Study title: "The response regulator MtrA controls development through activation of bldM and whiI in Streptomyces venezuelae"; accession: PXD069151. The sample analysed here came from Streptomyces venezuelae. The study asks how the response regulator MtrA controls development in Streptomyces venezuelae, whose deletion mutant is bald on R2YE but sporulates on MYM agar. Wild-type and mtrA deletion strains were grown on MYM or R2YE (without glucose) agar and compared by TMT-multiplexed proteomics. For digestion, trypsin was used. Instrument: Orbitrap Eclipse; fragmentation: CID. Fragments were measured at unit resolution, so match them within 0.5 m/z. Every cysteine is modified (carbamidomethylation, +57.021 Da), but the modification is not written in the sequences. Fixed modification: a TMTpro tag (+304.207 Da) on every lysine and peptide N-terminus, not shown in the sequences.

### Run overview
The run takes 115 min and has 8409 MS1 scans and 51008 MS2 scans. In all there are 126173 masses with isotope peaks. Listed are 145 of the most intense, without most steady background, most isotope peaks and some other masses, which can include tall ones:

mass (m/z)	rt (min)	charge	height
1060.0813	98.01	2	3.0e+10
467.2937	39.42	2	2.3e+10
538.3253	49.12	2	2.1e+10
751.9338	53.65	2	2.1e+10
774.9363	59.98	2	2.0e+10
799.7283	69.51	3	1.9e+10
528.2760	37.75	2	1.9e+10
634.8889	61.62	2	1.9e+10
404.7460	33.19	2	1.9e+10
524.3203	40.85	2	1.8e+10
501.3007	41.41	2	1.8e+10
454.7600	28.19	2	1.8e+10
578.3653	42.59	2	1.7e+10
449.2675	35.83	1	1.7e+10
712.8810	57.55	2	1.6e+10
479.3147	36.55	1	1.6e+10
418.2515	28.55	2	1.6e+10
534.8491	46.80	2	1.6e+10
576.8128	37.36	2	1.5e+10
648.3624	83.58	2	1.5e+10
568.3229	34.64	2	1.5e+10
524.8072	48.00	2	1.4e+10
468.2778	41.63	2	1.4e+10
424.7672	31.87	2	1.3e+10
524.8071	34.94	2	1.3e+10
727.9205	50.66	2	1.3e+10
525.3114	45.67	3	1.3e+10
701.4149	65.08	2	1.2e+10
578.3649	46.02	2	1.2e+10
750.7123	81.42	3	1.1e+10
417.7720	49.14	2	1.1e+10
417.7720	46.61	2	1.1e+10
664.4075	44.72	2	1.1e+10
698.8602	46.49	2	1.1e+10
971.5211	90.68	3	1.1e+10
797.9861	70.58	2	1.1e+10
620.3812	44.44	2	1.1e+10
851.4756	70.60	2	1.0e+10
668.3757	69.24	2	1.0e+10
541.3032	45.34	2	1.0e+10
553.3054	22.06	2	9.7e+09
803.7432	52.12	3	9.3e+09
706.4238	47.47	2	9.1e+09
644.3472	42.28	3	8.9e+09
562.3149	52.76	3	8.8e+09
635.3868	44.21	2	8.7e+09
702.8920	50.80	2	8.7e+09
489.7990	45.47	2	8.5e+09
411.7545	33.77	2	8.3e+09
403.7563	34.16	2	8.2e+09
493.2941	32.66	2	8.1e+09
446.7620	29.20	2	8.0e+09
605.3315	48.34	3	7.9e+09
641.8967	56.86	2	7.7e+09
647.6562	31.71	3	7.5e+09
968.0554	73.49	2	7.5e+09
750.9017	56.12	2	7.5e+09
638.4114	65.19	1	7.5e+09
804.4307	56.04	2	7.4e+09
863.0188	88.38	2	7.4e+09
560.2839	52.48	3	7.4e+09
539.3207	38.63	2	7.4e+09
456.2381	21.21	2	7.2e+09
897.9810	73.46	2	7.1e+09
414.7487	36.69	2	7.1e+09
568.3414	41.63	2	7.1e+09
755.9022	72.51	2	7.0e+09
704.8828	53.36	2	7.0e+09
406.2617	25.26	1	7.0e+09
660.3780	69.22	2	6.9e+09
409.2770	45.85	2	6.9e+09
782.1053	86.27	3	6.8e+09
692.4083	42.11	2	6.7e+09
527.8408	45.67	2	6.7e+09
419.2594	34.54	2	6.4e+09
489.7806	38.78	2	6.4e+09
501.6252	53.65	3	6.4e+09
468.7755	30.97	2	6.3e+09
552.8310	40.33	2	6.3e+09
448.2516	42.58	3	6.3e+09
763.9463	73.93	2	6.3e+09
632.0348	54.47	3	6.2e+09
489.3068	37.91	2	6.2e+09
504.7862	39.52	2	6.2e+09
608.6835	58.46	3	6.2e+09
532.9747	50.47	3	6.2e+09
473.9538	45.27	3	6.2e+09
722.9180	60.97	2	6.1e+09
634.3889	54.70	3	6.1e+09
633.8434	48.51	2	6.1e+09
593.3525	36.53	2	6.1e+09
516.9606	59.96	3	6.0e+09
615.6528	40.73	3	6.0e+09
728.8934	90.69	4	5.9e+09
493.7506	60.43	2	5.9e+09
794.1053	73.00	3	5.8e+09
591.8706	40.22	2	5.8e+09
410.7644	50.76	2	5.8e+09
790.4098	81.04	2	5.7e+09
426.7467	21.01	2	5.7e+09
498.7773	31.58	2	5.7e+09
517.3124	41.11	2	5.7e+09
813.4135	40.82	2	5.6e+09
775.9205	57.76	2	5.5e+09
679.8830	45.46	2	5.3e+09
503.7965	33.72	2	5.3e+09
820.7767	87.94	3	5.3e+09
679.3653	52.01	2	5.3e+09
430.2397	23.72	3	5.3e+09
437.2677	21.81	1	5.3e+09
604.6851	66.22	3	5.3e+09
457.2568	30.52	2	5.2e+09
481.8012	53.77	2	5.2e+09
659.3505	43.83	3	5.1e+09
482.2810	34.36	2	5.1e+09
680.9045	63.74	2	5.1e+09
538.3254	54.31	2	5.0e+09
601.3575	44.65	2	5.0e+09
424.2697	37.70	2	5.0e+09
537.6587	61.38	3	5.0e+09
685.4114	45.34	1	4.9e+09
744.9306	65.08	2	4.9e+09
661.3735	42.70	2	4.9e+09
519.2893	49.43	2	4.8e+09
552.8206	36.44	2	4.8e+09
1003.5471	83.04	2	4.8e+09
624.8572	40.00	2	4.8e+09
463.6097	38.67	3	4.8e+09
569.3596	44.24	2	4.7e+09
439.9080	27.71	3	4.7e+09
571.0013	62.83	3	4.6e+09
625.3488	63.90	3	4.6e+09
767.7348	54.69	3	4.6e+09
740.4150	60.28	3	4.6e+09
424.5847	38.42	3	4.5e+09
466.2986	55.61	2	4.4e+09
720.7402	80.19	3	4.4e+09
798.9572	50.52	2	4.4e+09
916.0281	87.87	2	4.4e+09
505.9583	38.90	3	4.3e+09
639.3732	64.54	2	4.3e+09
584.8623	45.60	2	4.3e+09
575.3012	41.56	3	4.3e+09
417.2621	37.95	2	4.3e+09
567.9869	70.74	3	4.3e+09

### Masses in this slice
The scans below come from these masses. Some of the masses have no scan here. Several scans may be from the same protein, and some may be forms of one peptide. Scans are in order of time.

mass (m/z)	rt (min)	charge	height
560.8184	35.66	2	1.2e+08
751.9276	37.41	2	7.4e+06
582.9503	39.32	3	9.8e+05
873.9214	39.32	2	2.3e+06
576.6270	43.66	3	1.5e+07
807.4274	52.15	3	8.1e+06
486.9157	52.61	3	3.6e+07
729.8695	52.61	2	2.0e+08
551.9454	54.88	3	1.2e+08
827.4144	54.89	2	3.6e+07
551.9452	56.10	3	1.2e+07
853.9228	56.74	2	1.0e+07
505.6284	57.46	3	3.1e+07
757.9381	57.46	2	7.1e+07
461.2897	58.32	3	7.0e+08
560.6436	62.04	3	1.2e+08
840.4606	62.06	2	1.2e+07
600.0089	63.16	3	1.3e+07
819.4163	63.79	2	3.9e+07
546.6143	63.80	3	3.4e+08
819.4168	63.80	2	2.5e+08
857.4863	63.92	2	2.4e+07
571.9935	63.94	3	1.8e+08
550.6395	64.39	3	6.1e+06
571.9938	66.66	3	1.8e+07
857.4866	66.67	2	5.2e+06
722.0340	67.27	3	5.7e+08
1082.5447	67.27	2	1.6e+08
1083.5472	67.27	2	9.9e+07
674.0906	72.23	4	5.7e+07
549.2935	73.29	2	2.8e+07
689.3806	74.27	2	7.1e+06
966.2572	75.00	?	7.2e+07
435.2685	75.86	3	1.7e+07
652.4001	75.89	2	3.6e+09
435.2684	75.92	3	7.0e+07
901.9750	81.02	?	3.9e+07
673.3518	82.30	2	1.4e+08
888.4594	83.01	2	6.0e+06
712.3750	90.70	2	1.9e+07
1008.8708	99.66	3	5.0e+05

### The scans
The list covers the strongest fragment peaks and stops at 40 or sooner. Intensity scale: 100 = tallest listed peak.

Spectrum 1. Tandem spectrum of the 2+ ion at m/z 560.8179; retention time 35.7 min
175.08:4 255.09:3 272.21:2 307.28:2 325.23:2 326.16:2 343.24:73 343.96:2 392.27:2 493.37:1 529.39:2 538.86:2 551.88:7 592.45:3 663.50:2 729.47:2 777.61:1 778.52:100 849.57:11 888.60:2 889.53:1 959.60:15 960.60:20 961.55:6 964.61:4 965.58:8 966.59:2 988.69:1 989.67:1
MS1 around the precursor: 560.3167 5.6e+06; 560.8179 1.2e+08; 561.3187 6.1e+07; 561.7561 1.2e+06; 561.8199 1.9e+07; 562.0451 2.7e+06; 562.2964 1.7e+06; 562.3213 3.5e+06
Assignment: STVADAPR, probability 99%
Source protein: ATP synthase subunit beta (atpD, A0A5P2AQB1)
Peaks accounted for: 175.08 is y1 | 255.09 is y2-NH3 | 272.21 is y2 | 325.23 is y3-H2O | 343.24 is y3 | 392.27 is b1 | 493.37 is b2 | 551.88 is prec-H2O^2 | 592.45 is b3 | 663.50 is b4 | 778.52 is b5 | 849.57 is b6

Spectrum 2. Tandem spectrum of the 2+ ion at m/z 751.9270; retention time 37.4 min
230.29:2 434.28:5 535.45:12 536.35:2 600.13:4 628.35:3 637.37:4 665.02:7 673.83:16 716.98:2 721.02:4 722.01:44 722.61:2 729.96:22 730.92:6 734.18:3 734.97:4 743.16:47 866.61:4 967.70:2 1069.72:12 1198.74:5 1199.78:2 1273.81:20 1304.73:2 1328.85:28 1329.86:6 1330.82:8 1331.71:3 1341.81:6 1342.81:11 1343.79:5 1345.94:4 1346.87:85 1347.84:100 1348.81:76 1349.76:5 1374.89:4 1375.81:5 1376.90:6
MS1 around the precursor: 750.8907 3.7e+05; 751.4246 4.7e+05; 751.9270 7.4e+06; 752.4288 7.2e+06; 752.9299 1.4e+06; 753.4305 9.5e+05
Assignment: EKTMTER, probability 75%
Source protein: Small ribosomal subunit protein uS7 (rpsG, A0A5P2DLT9), if the peptide is right
Peaks accounted for: 434.28 is b1 | 535.45 is y6^2 | 637.37 is y5 | 743.16 is prec-H2O^2 | 866.61 is b2 | 967.70 is b3 | 1069.72 is y6 | 1328.85 is b6 | 1329.86 is b6 M+1

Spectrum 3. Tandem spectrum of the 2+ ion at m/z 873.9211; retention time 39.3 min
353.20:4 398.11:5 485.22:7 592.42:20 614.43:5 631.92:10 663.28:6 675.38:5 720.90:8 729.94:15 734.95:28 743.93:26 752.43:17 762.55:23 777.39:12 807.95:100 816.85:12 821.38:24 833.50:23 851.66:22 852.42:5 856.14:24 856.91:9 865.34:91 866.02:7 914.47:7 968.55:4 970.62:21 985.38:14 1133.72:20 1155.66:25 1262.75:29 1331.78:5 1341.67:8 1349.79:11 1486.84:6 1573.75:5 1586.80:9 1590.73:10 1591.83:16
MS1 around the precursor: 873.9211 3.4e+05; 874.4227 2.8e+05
Assignment: TADAVAHYESHQN, probability 99%
Source protein: DNA-binding protein (DEJ46_19880, A0A5P2AU05)
Peaks accounted for: 398.11 is y3 | 485.22 is y4 | 592.42 is b3 | 614.43 is y5 | 631.92 is b9^2 | 675.38 is b10^2 | 743.93 is b11^2 | 762.55 is b5 | 777.39 is y6 | 807.95 is b12^2 | 833.50 is b6 | 865.34 is prec-H2O^2 | 914.47 is y7 | 968.55 is y8-NH3 | 970.62 is b7 | 985.38 is y8 | 1133.72 is b8 | 1155.66 is y10 | 1262.75 is b9 | 1331.78 is b10-H2O | 1341.67 is y12 | 1349.79 is b10 | 1486.84 is b11

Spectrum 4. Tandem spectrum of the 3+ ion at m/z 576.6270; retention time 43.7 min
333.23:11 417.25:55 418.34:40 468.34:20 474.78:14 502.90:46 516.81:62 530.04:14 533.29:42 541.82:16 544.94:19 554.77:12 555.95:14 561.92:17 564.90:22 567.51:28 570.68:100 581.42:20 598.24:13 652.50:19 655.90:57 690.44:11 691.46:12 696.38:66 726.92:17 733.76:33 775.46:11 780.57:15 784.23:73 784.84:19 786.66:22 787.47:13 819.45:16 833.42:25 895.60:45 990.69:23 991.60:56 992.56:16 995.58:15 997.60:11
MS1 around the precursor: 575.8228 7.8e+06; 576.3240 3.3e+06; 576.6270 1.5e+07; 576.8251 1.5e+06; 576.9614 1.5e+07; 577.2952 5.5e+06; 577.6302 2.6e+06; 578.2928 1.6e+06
Assignment: YIAQDHYDAATR, probability 99%
Source protein: ATP synthase subunit beta (atpD, A0A5P2AQB1)
Peaks accounted for: 417.25 is y7^2 | 418.34 is y4 | 468.34 is b1 | 474.78 is y8^2 | 516.81 is b6^2 | 533.29 is y5 | 570.68 is prec-H2O^3 | 581.42 is b2 | 598.24 is b7^2 | 652.50 is b3 | 655.90 is b8^2 | 691.46 is b9^2 | 696.38 is y6 | 726.92 is b10^2 | 780.57 is b4 | 833.42 is y7 | 895.60 is b5

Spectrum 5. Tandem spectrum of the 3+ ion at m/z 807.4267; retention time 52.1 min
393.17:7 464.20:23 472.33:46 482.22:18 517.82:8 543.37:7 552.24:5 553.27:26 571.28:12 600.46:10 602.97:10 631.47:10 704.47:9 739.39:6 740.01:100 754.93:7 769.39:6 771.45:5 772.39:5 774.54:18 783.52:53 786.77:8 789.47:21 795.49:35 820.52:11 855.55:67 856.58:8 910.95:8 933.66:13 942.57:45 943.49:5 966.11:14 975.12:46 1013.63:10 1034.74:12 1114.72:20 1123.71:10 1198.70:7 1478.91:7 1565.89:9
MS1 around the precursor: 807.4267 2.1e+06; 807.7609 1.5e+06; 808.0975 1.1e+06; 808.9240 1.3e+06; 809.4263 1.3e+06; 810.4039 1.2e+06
Assignment: SQGGSVLTS(-18.01)TAQTATGSGAPTVR, probability 15%; else SQGGSVLTST(-18.01)AQTATGSGAPTVR, probability 5%; else SQGGSVLTSTAQTATGS(-18.01)GAPTVR, probability 5%
Source protein: DNA-binding protein (DEJ46_19880, A0A5P2AU05), if the peptide is right
Peaks accounted for, assuming the first: 472.33 is y4 | 517.82 is b8^2 | 543.37 is y5 | 600.46 is y6 | 602.97 is b10^2 | 704.47 is b5-NH3 | 820.52 is b6 | 910.95 is b17^2 | 933.66 is b7 | 966.11 is b19-H2O^2 | 975.12 is b19^2 | 1034.74 is b8 | 1114.72 is b22-H2O^2 | 1123.71 is b22^2 | 1198.70 is y13-H2O

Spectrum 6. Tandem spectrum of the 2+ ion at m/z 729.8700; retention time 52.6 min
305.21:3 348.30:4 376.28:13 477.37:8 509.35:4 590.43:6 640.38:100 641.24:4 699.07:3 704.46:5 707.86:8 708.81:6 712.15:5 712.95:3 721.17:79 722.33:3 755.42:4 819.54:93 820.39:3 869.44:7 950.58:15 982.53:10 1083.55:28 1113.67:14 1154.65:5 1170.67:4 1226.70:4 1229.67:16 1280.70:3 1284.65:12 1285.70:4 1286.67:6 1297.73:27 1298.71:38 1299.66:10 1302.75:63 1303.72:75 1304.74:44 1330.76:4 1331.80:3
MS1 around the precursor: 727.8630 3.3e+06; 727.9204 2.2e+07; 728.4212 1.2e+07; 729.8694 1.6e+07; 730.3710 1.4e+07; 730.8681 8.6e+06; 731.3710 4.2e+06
Assignment: ATLNDMYGNR, probability 99%
Source protein: TIGR03842 family LLM class F420-dependent oxidoreductase (DEJ51_27475, A0A5P2DRI3)
Peaks accounted for: 348.30 is a1 | 376.28 is b1 | 477.37 is b2 | 509.35 is y4 | 590.43 is b3 | 640.38 is y5 | 641.24 is y5 M+1 | 704.46 is b4 | 721.17 is prec-H2O^2 | 755.42 is y6 | 819.54 is b5 | 820.39 is b5 M+1 | 869.44 is y7 | 950.58 is b6 | 982.53 is y8 | 1083.55 is y9 | 1113.67 is b7 | 1170.67 is b8 | 1284.65 is b9 | 1285.70 is b9 M+1

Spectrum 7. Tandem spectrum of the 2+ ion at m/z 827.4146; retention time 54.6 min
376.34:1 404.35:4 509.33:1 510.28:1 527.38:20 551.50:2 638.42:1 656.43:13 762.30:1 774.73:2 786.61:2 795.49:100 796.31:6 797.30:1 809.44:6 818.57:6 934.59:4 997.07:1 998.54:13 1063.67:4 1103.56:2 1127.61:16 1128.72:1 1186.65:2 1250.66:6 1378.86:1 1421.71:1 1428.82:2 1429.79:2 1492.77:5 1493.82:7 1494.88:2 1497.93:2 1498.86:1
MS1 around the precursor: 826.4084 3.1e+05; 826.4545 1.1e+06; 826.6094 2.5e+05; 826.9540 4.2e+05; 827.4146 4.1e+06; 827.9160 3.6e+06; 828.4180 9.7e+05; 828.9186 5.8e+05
Assignment: VFGQM(+15.99)DEPPGTR, probability 90%
Source protein: ATP synthase subunit beta (atpD, A0A5P2AQB1)
Peaks accounted for: 376.34 is a1 | 404.35 is b1 | 527.38 is y5 | 551.50 is b2 | 638.42 is y6-H2O | 656.43 is y6 | 818.57 is prec-H2O^2 | 998.54 is b6 | 1127.61 is b7 | 1128.72 is b7 M+1 | 1250.66 is y11

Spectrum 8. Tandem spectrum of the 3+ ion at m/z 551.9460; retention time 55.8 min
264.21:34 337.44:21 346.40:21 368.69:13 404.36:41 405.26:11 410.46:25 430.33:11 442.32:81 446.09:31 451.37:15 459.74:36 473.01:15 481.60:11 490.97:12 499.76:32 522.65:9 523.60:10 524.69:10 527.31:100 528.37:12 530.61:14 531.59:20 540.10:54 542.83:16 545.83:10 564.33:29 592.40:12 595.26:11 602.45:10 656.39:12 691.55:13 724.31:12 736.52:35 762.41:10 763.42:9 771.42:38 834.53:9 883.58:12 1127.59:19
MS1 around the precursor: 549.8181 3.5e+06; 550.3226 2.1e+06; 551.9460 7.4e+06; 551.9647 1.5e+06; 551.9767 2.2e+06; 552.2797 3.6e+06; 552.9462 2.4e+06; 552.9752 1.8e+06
The same neutral mass as scan 7, in a different charge state. Recurring here: scan 7's b1, b7, y5 and y6.
Assignment: VFGQM(+15.99)DEPPGTR, probability 99%
Source protein: ATP synthase subunit beta (atpD, A0A5P2AQB1)
Peaks accounted for: 264.21 is y5^2 | 404.36 is b1 | 405.26 is b1 M+1 | 430.33 is y4 | 442.32 is b5^2 | 459.74 is y8^2 | 490.97 is b6-H2O^2 | 499.76 is b6^2 | 527.31 is y5 | 528.37 is y5 M+1 | 564.33 is b7^2 | 656.39 is y6 | 736.52 is b4 | 771.42 is y7 | 883.58 is b5 | 1127.59 is b7

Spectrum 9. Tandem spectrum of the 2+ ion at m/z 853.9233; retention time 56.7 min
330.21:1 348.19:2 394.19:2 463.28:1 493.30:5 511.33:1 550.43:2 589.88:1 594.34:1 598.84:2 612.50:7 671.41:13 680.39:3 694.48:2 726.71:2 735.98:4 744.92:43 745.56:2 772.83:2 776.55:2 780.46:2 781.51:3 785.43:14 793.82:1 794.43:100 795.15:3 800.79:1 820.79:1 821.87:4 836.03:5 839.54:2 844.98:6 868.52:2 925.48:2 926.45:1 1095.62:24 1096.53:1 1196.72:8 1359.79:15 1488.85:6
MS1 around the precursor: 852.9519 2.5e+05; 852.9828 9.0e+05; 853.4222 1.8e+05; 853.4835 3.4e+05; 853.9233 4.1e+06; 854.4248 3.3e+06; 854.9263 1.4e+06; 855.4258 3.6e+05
Assignment: GTSGSSSGGITYEVT, probability 99%
Source protein: Translocation protein TolB (DEJ46_27040, A0A5P2AWA0)
Peaks accounted for: 348.19 is y3 | 493.30 is y4-H2O | 511.33 is y4 | 550.43 is b3 | 612.50 is y5 | 694.48 is b5 | 781.51 is b6 | 844.98 is prec-H2O^2 | 868.52 is b7 | 1095.62 is b10 | 1096.53 is b10 M+1 | 1196.72 is b11 | 1359.79 is b12 | 1488.85 is b13

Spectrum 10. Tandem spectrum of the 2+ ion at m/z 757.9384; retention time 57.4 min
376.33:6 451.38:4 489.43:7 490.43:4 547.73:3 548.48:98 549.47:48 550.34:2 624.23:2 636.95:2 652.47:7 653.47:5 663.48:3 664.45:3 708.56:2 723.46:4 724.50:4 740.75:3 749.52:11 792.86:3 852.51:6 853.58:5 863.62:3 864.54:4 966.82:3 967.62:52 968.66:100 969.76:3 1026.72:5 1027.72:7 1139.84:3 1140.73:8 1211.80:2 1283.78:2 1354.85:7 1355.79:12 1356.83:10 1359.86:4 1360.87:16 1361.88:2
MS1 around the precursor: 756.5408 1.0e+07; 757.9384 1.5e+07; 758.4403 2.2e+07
Assignment: ALYAEDPK, probability 99%
Source protein: DUF3040 domain-containing protein (DEJ47_09570, A0A5P2CE86)
Peaks accounted for: 376.33 is b1 | 451.38 is y1 | 489.43 is b2 | 548.48 is y2 | 549.47 is y2 M+1 | 652.47 is b3 | 663.48 is y3 | 723.46 is b4 | 852.51 is b5 | 863.62 is y5 | 967.62 is b6 | 1026.72 is y6 | 1139.84 is y7

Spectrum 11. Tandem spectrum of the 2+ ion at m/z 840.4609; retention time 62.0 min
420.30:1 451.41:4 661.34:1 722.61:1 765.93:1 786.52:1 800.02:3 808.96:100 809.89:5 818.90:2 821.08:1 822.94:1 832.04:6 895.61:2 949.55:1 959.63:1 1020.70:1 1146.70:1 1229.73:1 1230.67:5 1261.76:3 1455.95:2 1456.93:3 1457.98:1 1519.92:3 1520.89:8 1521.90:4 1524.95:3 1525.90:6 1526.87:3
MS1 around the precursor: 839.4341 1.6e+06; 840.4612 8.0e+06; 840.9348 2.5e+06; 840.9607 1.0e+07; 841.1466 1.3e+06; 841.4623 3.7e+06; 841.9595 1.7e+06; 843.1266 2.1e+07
Assignment: TEM(+15.99)FETGLK, probability 90%
Source protein: ATP synthase subunit beta (atpD, A0A5P2AQB1)
Peaks accounted for: 451.41 is y1 | 1229.73 is b8

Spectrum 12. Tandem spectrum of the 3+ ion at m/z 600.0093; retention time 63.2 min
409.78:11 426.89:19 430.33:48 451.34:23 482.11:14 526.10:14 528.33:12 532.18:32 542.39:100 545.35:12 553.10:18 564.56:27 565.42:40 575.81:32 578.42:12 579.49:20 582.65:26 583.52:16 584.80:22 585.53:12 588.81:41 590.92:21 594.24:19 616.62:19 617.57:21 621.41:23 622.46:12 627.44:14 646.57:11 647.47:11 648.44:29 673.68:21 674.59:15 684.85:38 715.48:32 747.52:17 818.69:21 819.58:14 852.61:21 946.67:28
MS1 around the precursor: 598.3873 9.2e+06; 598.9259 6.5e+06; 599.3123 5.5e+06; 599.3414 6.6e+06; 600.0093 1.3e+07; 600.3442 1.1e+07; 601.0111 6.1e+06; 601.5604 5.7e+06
Assignment: TLEVAQHLGDGVVR, probability 99%
Source protein: ATP synthase subunit beta (atpD, A0A5P2AQB1)
Peaks accounted for: 426.89 is y8^2 | 430.33 is y4 | 528.33 is y5-NH3 | 542.39 is b7^2 | 545.35 is y5 | 575.81 is y11^2 | 594.24 is prec-H2O^3 | 627.44 is b9^2 | 648.44 is b3 | 684.85 is b10^2 | 715.48 is y7 | 747.52 is b4 | 818.69 is b5 | 819.58 is b5 M+1 | 852.61 is y8 | 946.67 is b6

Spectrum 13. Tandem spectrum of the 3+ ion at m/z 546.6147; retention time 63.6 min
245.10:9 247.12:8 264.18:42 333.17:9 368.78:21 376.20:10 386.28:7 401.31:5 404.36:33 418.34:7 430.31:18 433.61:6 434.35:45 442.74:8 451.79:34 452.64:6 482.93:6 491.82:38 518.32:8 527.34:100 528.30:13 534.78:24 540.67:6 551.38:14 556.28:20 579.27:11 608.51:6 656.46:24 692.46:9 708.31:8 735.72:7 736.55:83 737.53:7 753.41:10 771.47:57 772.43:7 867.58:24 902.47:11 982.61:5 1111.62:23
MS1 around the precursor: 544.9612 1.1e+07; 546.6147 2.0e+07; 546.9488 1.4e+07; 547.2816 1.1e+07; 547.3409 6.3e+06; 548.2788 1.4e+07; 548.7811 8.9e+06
Compared with scan 7, this peptide measures about 15.99 Da lighter. Recurring here: scan 7's b1, b2, y5 and y6. Moved by the same mass: that scan's b6 to 982.61, b7 to 1111.62.
Assignment: VFGQMDEPPGTR, probability 99%
Source protein: ATP synthase subunit beta (atpD, A0A5P2AQB1)
Peaks accounted for: 264.18 is y5^2 | 333.17 is y3 | 368.78 is b4^2 | 386.28 is y7^2 | 404.36 is b1 | 430.31 is y4 | 434.35 is b5^2 | 442.74 is y8-H2O^2 | 451.79 is y8^2 | 482.93 is b6-H2O^2 | 491.82 is b6^2 | 527.34 is y5 | 528.30 is y5 M+1 | 540.67 is prec-H2O^3 | 551.38 is b2 | 556.28 is b7^2 | 608.51 is b3 | 656.46 is y6 | 736.55 is b4 | 737.53 is b4 M+1 | 753.41 is y7-H2O | 771.47 is y7 | 772.43 is y7 M+1 | 867.58 is b5 | 902.47 is y8 | 982.61 is b6 | 1111.62 is b7

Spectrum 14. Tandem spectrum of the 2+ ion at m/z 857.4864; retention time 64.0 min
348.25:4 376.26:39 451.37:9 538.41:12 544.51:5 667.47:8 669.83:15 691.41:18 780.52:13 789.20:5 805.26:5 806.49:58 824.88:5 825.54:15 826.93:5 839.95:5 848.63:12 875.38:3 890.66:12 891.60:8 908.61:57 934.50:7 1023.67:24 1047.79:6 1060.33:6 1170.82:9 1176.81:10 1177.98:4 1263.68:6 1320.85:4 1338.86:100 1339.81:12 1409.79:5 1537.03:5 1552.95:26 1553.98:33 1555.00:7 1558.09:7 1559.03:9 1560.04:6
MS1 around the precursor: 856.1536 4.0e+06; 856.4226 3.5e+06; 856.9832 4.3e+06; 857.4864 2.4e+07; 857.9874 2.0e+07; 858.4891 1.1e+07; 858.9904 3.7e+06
Assignment: APAFDQLESK, probability 99%
Source protein: ATP synthase subunit beta (atpD, A0A5P2AQB1)
Peaks accounted for: 348.25 is a1 | 376.26 is b1 | 451.37 is y1 | 538.41 is y2 | 544.51 is b3 | 667.47 is y3 | 669.83 is y9^2 | 691.41 is b4 | 780.52 is y4 | 806.49 is b5 | 848.63 is prec-H2O^2 | 890.66 is y5-H2O | 908.61 is y5 | 934.50 is b6 | 1023.67 is y6 | 1047.79 is b7 | 1170.82 is y7 | 1176.81 is b8 | 1177.98 is b8 M+1 | 1263.68 is b9 | 1320.85 is y9-H2O | 1338.86 is y9 | 1339.81 is y9 M+1

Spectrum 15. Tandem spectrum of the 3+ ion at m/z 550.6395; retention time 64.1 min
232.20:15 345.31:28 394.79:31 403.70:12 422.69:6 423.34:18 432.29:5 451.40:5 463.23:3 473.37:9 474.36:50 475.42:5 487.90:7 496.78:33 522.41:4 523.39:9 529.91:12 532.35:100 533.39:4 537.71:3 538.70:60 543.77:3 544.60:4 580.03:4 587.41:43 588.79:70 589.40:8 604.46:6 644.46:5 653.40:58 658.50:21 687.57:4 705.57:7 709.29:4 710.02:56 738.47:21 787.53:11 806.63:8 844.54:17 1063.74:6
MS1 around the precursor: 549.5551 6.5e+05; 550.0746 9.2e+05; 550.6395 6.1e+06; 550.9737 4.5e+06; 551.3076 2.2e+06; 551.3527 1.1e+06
Assignment: VAETTGEALELGR, probability 85%; else VAETTGEALEIGR, probability 15%
Source protein: 3-hydroxybutyryl-CoA dehydrogenase (DEJ51_06075, A0A5P2DI75)
Peaks accounted for, assuming the first: 232.20 is y2 | 345.31 is y3 | 422.69 is y8^2 | 432.29 is b6^2 | 473.37 is y9^2 | 474.36 is y4 | 475.42 is b2 | 487.90 is b7-H2O^2 | 496.78 is b7^2 | 523.39 is b8-H2O^2 | 532.35 is b8^2 | 587.41 is y5 | 588.79 is b9^2 or y11^2 | 604.46 is b3 | 644.46 is b10-H2O^2 | 653.40 is b10^2 | 658.50 is y6 | 687.57 is b4-H2O | 705.57 is b4 | 710.02 is b11^2 | 738.47 is b12^2 | 787.53 is y7 | 806.63 is b5 | 844.54 is y8 | 1063.74 is b8

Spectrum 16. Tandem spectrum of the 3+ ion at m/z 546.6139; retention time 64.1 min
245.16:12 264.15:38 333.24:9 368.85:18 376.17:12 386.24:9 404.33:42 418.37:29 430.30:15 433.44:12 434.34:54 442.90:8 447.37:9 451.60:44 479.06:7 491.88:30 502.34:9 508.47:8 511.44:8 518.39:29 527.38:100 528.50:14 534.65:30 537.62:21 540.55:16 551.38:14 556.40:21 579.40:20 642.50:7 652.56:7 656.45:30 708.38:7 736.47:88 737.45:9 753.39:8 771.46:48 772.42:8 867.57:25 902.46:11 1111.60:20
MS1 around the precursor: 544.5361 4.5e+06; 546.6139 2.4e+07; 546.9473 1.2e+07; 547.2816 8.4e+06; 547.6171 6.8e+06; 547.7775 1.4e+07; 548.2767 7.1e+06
The same precursor as scan 13. The peaks in common include that scan's y4, y5, y5^2, y6, y7, y7^2, y8 and y8^2.
Assignment: VFGQMDEPPGTR, probability 99%
Source protein: ATP synthase subunit beta (atpD, A0A5P2AQB1)
Peaks accounted for: 264.15 is y5^2 | 333.24 is y3 | 368.85 is b4^2 | 386.24 is y7^2 | 404.33 is b1 | 430.30 is y4 | 434.34 is b5^2 | 442.90 is y8-H2O^2 | 451.60 is y8^2 | 491.88 is b6^2 | 527.38 is y5 | 528.50 is y5 M+1 | 551.38 is b2 | 556.40 is b7^2 | 656.45 is y6 | 736.47 is b4 | 737.45 is b4 M+1 | 753.39 is y7-H2O | 771.46 is y7 | 772.42 is y7 M+1 | 867.57 is b5 | 902.46 is y8 | 1111.60 is b7

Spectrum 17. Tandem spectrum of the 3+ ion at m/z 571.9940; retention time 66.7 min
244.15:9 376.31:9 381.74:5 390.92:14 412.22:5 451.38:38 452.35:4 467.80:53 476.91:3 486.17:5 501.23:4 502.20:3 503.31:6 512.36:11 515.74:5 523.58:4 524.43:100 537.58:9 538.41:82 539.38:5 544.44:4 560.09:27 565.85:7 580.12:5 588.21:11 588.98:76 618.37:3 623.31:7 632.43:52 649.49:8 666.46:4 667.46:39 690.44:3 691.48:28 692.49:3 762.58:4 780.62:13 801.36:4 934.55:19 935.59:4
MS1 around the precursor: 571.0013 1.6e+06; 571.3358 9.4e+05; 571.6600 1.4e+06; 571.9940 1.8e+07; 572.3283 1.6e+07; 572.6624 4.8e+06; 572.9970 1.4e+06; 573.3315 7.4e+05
Same neutral mass as scan 14, in a different charge state, but 3 min later. Recurring here: that scan's b1, b3, b4, b6, y1, y2, y3 and y4.
Assignment: APAFDQLESK, probability 99%
Source protein: ATP synthase subunit beta (atpD, A0A5P2AQB1)
Peaks accounted for: 376.31 is b1 | 390.92 is y4^2 | 451.38 is y1 | 452.35 is y1 M+1 | 467.80 is b6^2 | 503.31 is y6-H2O^2 | 512.36 is y6^2 | 524.43 is b7^2 | 538.41 is y2 | 539.38 is y2 M+1 | 544.44 is b3 | 588.98 is b8^2 | 632.43 is b9^2 | 649.49 is y3-H2O | 667.46 is y3 | 691.48 is b4 | 692.49 is b4 M+1 | 762.58 is y4-H2O | 780.62 is y4 | 934.55 is b6 | 935.59 is b6 M+1

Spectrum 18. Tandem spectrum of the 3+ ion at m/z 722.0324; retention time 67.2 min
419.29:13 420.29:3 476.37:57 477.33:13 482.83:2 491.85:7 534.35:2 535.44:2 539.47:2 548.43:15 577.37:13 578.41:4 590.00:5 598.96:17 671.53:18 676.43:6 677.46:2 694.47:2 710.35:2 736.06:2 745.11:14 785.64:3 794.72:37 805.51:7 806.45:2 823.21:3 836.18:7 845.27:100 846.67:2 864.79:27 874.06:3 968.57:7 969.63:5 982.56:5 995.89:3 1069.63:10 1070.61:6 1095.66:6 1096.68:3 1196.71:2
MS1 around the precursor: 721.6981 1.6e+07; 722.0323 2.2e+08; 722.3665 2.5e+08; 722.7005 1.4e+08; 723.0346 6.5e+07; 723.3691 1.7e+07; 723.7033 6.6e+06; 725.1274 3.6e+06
Against scan 9, this peptide measures about 457.24 Da heavier. Recurring here: scan 9's b5, b10 and b11. Shifted by that mass: that scan's y3 to 805.51 (y7 here), y4 to 968.57 (y8 here), y5 to 1069.63 (y9 here).
Assignment: GTSGSSSGGITYEVTGPFR, probability 99%
Source protein: Translocation protein TolB (DEJ46_27040, A0A5P2AWA0)
Peaks accounted for: 419.29 is y3 | 420.29 is y3 M+1 | 476.37 is y4 | 477.33 is y4 M+1 | 482.83 is b9-H2O^2 | 491.85 is b9^2 | 539.47 is b10-H2O^2 | 548.43 is b10^2 | 577.37 is y5 | 578.41 is y5 M+1 | 590.00 is b11-H2O^2 | 598.96 is b11^2 | 671.53 is b12-H2O^2 | 694.47 is b5 | 745.11 is b13^2 | 785.64 is b14-H2O^2 | 794.72 is b14^2 | 805.51 is y7 | 806.45 is y7 M+1 | 836.18 is b15-H2O^2 | 845.27 is b15^2 | 864.79 is b16-H2O^2 | 968.57 is y8 | 969.63 is y8 M+1 | 982.56 is b9 | 1069.63 is y9 | 1070.61 is y9 M+1 | 1095.66 is b10 | 1096.68 is b10 M+1 | 1196.71 is b11

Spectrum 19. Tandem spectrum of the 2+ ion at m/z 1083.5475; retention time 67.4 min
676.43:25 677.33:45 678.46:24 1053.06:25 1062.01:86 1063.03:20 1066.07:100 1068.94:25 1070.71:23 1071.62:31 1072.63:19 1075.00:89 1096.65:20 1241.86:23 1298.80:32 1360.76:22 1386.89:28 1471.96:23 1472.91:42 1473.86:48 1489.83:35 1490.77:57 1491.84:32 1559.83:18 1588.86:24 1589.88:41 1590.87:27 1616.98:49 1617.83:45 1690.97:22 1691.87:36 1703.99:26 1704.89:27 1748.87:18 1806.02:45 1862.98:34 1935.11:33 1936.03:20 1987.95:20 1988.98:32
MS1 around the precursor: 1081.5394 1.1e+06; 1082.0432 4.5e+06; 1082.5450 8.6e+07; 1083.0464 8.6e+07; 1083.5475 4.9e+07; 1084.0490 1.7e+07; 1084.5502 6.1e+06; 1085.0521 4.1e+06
Assignment: M(+15.99)DETAEVTGPDTTLLPR, probability 50%; else GTSGSSSGGITYEVTGPFR selected as M+2, probability 10%
Peaks accounted for, assuming the first: 676.43 is y13-H2O^2 | 1070.71 is y10 | 1075.00 is prec-H2O^2 | 1096.65 is b7 | 1298.80 is y12

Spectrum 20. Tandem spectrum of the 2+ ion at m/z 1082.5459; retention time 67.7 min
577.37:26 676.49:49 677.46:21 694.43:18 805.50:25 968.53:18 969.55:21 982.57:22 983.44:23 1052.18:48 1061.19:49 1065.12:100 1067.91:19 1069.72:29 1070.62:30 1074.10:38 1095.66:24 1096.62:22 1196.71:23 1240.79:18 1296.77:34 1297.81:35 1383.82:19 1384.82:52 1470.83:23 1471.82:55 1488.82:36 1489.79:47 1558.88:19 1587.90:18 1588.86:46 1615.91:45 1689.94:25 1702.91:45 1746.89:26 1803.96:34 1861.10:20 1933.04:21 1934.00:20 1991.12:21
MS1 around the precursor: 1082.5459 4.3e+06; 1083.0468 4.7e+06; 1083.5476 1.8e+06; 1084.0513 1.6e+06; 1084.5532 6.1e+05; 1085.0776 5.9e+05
Same neutral mass as scan 18, at another charge. Recurring here: scan 18's b5, b9, b10, b11, y5, y7, y8 and y9.
Assignment: GTSGSSSGGITYEVTGPFR, probability 99%
Source protein: Translocation protein TolB (DEJ46_27040, A0A5P2AWA0)
Peaks accounted for: 577.37 is y5 | 676.49 is y6 | 677.46 is y6 M+1 | 694.43 is b5 | 805.50 is y7 | 968.53 is y8 | 982.57 is b9 | 1069.72 is y9 | 1095.66 is b10 | 1196.71 is b11 | 1296.77 is y12 | 1297.81 is y12 M+1 | 1383.82 is y13 | 1470.83 is y14 | 1488.82 is b13 | 1587.90 is b14

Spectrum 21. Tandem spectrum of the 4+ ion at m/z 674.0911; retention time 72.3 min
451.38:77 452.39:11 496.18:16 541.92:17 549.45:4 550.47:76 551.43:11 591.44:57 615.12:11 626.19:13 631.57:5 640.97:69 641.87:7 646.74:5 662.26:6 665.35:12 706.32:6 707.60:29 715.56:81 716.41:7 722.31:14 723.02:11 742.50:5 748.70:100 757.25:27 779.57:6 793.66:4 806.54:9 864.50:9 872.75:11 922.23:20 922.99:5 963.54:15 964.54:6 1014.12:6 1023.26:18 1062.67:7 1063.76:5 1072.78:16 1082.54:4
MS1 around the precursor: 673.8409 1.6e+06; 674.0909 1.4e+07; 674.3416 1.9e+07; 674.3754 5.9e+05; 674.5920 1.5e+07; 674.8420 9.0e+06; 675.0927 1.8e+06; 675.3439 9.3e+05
Assignment: IFDPDAVDEYFDAPEDVK, probability 50%
Peaks accounted for: 451.38 is y1 | 452.39 is y1 M+1 | 550.47 is y2 | 551.43 is y2 M+1 | 665.35 is y3 | 864.50 is a5 | 963.54 is b6 | 964.54 is b6 M+1 | 1062.67 is b7 | 1063.76 is b7 M+1 | 1072.78 is b16^2

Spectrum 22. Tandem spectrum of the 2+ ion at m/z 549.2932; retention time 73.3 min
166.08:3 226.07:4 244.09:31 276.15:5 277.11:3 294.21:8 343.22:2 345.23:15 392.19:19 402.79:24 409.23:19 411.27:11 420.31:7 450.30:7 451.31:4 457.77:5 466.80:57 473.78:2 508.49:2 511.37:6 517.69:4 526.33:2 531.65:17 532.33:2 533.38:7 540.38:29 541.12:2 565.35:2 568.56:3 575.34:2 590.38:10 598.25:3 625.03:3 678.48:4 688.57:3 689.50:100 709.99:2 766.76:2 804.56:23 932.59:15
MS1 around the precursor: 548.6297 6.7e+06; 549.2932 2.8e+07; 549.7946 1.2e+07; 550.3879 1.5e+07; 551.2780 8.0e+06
Assignment: DLGVDQF, probability 99%
Source protein: TIGR03842 family LLM class F420-dependent oxidoreductase (DEJ51_27475, A0A5P2DRI3)
Peaks accounted for: 166.08 is y1 | 276.15 is y2-H2O | 294.21 is y2 | 392.19 is y3-NH3 or a1 | 409.23 is y3 | 420.31 is b1 | 533.38 is b2 | 540.38 is prec-H2O^2 | 565.35 is y5 | 590.38 is b3 | 678.48 is y6 | 689.50 is b4 | 804.56 is b5 | 932.59 is b6

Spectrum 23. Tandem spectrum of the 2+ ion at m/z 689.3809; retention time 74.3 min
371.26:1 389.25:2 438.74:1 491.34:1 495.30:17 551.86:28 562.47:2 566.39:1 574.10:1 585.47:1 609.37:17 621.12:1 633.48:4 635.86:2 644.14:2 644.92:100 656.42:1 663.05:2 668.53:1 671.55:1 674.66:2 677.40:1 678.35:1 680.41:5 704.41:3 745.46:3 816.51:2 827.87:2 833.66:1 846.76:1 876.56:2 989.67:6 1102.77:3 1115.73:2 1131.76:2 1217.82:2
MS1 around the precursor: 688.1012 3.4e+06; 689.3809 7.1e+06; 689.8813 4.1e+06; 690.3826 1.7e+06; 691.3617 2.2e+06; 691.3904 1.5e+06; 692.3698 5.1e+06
Assignment: SVAAAGDIIDAA, probability 90%
Source protein: DNA-binding protein (DEJ46_19880, A0A5P2AU05)
Peaks accounted for: 389.25 is y4 | 633.48 is b4 | 680.41 is prec-H2O^2 | 704.41 is b5 | 745.46 is y8 | 876.56 is b7 | 989.67 is b8 | 1102.77 is b9

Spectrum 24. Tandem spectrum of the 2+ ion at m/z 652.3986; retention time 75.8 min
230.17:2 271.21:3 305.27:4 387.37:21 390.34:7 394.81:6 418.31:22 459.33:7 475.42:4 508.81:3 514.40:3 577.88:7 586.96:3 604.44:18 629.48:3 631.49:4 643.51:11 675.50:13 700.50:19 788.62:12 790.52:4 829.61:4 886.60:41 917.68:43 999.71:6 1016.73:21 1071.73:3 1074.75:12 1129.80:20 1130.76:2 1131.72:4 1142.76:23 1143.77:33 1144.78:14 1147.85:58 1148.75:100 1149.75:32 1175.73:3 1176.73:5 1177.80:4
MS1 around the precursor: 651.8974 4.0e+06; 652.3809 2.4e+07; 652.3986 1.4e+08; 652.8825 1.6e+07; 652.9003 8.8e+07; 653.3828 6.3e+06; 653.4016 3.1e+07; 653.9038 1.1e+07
Assignment: LGEAIEVIR, probability 99%
Source protein: TIGR03842 family LLM class F420-dependent oxidoreductase (DEJ51_27475, A0A5P2DRI3)
Peaks accounted for: 271.21 is y2-NH3 | 387.37 is y3 | 390.34 is a1 | 418.31 is b1 | 475.42 is b2 | 604.44 is b3 | 629.48 is y5 | 643.51 is prec-H2O^2 | 675.50 is b4 | 700.50 is y6 | 788.62 is b5 | 829.61 is y7 | 886.60 is y8 | 917.68 is b6 | 999.71 is b7-NH3 | 1016.73 is b7 | 1129.80 is b8 | 1130.76 is b8 M+1

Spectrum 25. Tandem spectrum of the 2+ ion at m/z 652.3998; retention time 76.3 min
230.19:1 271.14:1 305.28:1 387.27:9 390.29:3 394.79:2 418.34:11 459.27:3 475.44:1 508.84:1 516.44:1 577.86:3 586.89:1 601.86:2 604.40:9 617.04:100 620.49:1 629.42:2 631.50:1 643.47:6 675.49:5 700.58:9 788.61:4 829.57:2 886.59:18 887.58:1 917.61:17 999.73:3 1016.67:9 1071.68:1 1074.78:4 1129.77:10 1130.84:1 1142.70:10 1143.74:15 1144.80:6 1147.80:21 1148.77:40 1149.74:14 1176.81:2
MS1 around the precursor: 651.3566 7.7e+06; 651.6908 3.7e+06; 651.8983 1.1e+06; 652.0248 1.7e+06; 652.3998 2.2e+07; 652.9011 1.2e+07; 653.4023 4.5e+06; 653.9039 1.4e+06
The same precursor as scan 24. Shared peaks include scan 24's b4, b5, b6, b7, b8, y3, y6 and y8.
Assignment: LGEAIEVIR, probability 99%
Source protein: TIGR03842 family LLM class F420-dependent oxidoreductase (DEJ51_27475, A0A5P2DRI3)
Peaks accounted for: 387.27 is y3 | 390.29 is a1 | 418.34 is b1 | 475.44 is b2 | 604.40 is b3 | 643.47 is prec-H2O^2 | 675.49 is b4 | 700.58 is y6 | 788.61 is b5 | 886.59 is y8 | 887.58 is y8 M+1 | 917.61 is b6 | 999.73 is b7-NH3 | 1016.67 is b7 | 1129.77 is b8 | 1130.84 is b8 M+1

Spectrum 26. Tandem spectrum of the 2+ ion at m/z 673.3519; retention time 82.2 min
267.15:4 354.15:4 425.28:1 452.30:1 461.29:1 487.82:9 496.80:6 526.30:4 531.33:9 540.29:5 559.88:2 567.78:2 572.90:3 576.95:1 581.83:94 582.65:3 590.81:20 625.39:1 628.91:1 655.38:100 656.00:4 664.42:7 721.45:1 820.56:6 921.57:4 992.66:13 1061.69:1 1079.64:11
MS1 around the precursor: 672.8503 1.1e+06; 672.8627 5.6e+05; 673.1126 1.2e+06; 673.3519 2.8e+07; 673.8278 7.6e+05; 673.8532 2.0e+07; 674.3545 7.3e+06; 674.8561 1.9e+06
Assignment: TWEVTASTF, probability 90%
Source protein: TIGR03842 family LLM class F420-dependent oxidoreductase (DEJ51_27475, A0A5P2DRI3)
Peaks accounted for: 267.15 is y2 | 354.15 is y3 | 425.28 is y4 | 526.30 is y5 | 625.39 is y6 | 664.42 is prec-H2O^2 | 721.45 is b3 | 820.56 is b4 | 921.57 is b5 | 992.66 is b6 | 1061.69 is b7-H2O | 1079.64 is b7

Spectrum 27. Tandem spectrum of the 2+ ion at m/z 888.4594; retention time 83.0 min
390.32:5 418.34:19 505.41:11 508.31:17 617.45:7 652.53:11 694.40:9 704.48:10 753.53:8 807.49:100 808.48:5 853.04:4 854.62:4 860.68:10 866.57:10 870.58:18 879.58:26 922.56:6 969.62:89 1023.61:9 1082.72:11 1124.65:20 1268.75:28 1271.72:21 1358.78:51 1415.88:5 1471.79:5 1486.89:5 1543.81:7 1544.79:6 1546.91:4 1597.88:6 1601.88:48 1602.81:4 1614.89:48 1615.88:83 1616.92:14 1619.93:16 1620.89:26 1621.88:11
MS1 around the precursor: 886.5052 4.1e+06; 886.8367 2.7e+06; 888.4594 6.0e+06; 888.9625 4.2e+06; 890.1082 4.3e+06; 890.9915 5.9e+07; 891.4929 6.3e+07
Assignment: LSFTTDLGEFADR, probability 99%
Source protein: a variant or close relative of 3-hydroxybutyryl-CoA dehydrogenase (DEJ51_06075, A0A5P2DI75)
Peaks accounted for: 390.32 is a1 | 418.34 is b1 | 505.41 is b2 | 508.31 is y4 | 652.53 is b3 | 694.40 is y6 | 753.53 is b4 | 807.49 is y7 | 808.48 is y7 M+1 | 854.62 is b5 | 879.58 is prec-H2O^2 | 922.56 is y8 | 969.62 is b6 | 1023.61 is y9 | 1082.72 is b7 | 1124.65 is y10 | 1268.75 is b9 | 1271.72 is y11 | 1358.78 is y12 | 1415.88 is b10 | 1486.89 is b11 | 1601.88 is b12 | 1602.81 is b12 M+1

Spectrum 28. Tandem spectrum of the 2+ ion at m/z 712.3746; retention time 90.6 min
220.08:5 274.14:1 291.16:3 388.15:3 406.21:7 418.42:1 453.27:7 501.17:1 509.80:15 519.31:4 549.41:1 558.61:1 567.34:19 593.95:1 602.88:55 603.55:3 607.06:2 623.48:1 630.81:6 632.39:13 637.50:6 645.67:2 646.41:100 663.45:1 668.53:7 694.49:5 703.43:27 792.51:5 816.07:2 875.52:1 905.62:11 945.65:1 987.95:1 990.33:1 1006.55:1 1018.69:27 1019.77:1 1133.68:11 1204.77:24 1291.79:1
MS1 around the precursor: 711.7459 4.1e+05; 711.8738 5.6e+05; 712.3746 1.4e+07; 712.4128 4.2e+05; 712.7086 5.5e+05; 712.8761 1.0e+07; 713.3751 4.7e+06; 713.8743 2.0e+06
Assignment: LMNELLDASN, probability 99%
Source protein: Small ribosomal subunit protein uS7 (rpsG, A0A5P2DLT9)
Peaks accounted for: 220.08 is y2 | 291.16 is y3 | 388.15 is y4-H2O | 406.21 is y4 | 519.31 is y5 | 549.41 is b2 | 632.39 is y6 | 646.41 is b3-NH3 | 663.45 is b3 | 703.43 is prec-H2O^2 | 792.51 is b4 | 905.62 is b5 | 1018.69 is b6 | 1019.77 is b6 M+1 | 1133.68 is b7 | 1204.77 is b8 | 1291.79 is b9

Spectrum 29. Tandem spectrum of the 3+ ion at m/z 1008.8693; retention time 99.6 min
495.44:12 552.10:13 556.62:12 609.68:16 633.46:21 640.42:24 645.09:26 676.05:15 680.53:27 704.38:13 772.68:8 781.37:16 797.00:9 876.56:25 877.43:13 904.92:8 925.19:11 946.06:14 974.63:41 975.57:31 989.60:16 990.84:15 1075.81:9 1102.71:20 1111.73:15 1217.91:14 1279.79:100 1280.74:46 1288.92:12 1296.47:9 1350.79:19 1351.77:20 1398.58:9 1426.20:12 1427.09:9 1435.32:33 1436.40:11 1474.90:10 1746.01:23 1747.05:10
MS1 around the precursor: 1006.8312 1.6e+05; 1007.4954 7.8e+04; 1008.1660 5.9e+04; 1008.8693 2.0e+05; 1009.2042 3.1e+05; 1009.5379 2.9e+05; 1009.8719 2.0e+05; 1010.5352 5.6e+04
Relative to scan 23, this peptide measures about 1646.84 Da heavier. Shared peaks include scan 23's b4, b5, b7, b8 and b9.
Assignment: SVAAAGDIIDAADSLAPAHPELAEFLR, probability 99%
Source protein: DNA-binding protein (DEJ46_19880, A0A5P2AU05)
Peaks accounted for: 495.44 is b8^2 | 552.10 is b9^2 | 556.62 is y9^2 | 633.46 is b4 | 640.42 is y11^2 | 645.09 is b11^2 | 676.05 is y12^2 | 680.53 is b12^2 | 704.38 is b5 | 772.68 is b14-H2O^2 | 781.37 is b14^2 | 876.56 is b7 | 877.43 is b7 M+1 | 904.92 is y17^2 | 974.63 is y8 | 975.57 is y8 M+1 | 989.60 is b8 | 1102.71 is b9 | 1111.73 is y9 | 1279.79 is y11 | 1280.74 is y11 M+1 | 1288.92 is b11 | 1350.79 is y12 | 1351.77 is y12 M+1 | 1426.20 is b26^2 | 1474.90 is b13 | 1746.01 is b16 | 1747.05 is b16 M+1

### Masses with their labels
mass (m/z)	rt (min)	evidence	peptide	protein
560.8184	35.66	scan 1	STVADAPR	atpD
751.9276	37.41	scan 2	EKTMTER (uncertain)	rpsG, if the peptide is right
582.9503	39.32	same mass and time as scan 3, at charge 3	TADAVAHYESHQN	DNA-binding protein (A0A5P2AU05)
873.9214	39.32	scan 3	TADAVAHYESHQN	DNA-binding protein (A0A5P2AU05)
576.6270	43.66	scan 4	YIAQDHYDAATR	atpD
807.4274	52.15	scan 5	SQGGSVLTS(-18.01)TAQTATGSGAPTVR (only a guess)	DNA-binding protein (A0A5P2AU05), if the peptide is right
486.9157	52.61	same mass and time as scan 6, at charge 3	ATLNDMYGNR	TIGR03842 family LLM class F420-dependent oxidoreductase (A0A5P2DRI3)
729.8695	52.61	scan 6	ATLNDMYGNR	TIGR03842 family LLM class F420-dependent oxidoreductase (A0A5P2DRI3)
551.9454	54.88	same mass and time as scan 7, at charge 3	VFGQM(+15.99)DEPPGTR	atpD
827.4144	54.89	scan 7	VFGQM(+15.99)DEPPGTR	atpD
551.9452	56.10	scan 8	VFGQM(+15.99)DEPPGTR	atpD
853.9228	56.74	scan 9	GTSGSSSGGITYEVT	Translocation protein TolB (A0A5P2AWA0)
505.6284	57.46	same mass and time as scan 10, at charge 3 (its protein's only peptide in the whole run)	ALYAEDPK	DUF3040 domain-containing protein (A0A5P2CE86) (rests on one peptide)
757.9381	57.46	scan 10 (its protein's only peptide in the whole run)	ALYAEDPK	DUF3040 domain-containing protein (A0A5P2CE86) (rests on one peptide)
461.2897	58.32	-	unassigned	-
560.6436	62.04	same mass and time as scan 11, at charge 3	TEM(+15.99)FETGLK	atpD
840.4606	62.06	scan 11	TEM(+15.99)FETGLK	atpD
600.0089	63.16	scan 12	TLEVAQHLGDGVVR	atpD
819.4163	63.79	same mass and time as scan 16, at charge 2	VFGQMDEPPGTR	atpD
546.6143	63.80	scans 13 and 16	VFGQMDEPPGTR	atpD
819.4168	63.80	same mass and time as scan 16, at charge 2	VFGQMDEPPGTR	atpD
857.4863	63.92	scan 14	APAFDQLESK	atpD
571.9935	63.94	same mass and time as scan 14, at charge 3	APAFDQLESK	atpD
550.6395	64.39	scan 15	VAETTGEALELGR	3-hydroxybutyryl-CoA dehydrogenase (A0A5P2DI75)
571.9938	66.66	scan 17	APAFDQLESK	atpD
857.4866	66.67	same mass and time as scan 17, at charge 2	APAFDQLESK	atpD
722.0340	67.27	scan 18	GTSGSSSGGITYEVTGPFR	Translocation protein TolB (A0A5P2AWA0)
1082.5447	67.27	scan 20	GTSGSSSGGITYEVTGPFR	Translocation protein TolB (A0A5P2AWA0)
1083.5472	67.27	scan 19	M(+15.99)DETAEVTGPDTTLLPR (only a guess)	-
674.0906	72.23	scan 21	IFDPDAVDEYFDAPEDVK (uncertain)	-
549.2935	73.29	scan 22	DLGVDQF	TIGR03842 family LLM class F420-dependent oxidoreductase (A0A5P2DRI3)
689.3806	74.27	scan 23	SVAAAGDIIDAA	DNA-binding protein (A0A5P2AU05)
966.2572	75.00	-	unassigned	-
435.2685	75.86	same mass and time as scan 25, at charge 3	LGEAIEVIR	TIGR03842 family LLM class F420-dependent oxidoreductase (A0A5P2DRI3)
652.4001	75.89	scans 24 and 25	LGEAIEVIR	TIGR03842 family LLM class F420-dependent oxidoreductase (A0A5P2DRI3)
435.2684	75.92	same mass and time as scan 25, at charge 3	LGEAIEVIR	TIGR03842 family LLM class F420-dependent oxidoreductase (A0A5P2DRI3)
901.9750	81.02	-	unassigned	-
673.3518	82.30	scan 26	TWEVTASTF	TIGR03842 family LLM class F420-dependent oxidoreductase (A0A5P2DRI3)
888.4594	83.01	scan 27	LSFTTDLGEFADR	a variant or close relative of 3-hydroxybutyryl-CoA dehydrogenase (A0A5P2DI75)
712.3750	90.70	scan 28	LMNELLDASN	rpsG
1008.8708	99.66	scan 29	SVAAAGDIIDAADSLAPAHPELAEFLR	DNA-binding protein (A0A5P2AU05)

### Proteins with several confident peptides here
- Scans 1, 4, 7, 8, 11, 12, 13, 14, 16 and 17: 6 peptides of ATP synthase subunit beta (atpD, A0A5P2AQB1). These scans cover residues 55-68, 116-123, 130-148, 222-233 and 366-377 of its 480 residues.
- Scans 3, 23 and 29: 3 peptides of DNA-binding protein (DEJ46_19880, A0A5P2AU05). These scans cover residues 137-163 and 170-182 of its 182 residues. Scan 5 may belong here too.
- Scans 6, 22, 24, 25 and 26: 4 peptides of TIGR03842 family LLM class F420-dependent oxidoreductase (DEJ51_27475, A0A5P2DRI3). These scans cover residues 70-88, 113-121 and 306-312 of its 338 residues.
- Scans 9, 18 and 20: 2 peptides of Translocation protein TolB (DEJ46_27040, A0A5P2AWA0). These scans cover residues 367-385 of its 386 residues.
- Scans 15 and 27: 2 peptides of 3-hydroxybutyryl-CoA dehydrogenase (DEJ51_06075, A0A5P2DI75) or of its close relatives.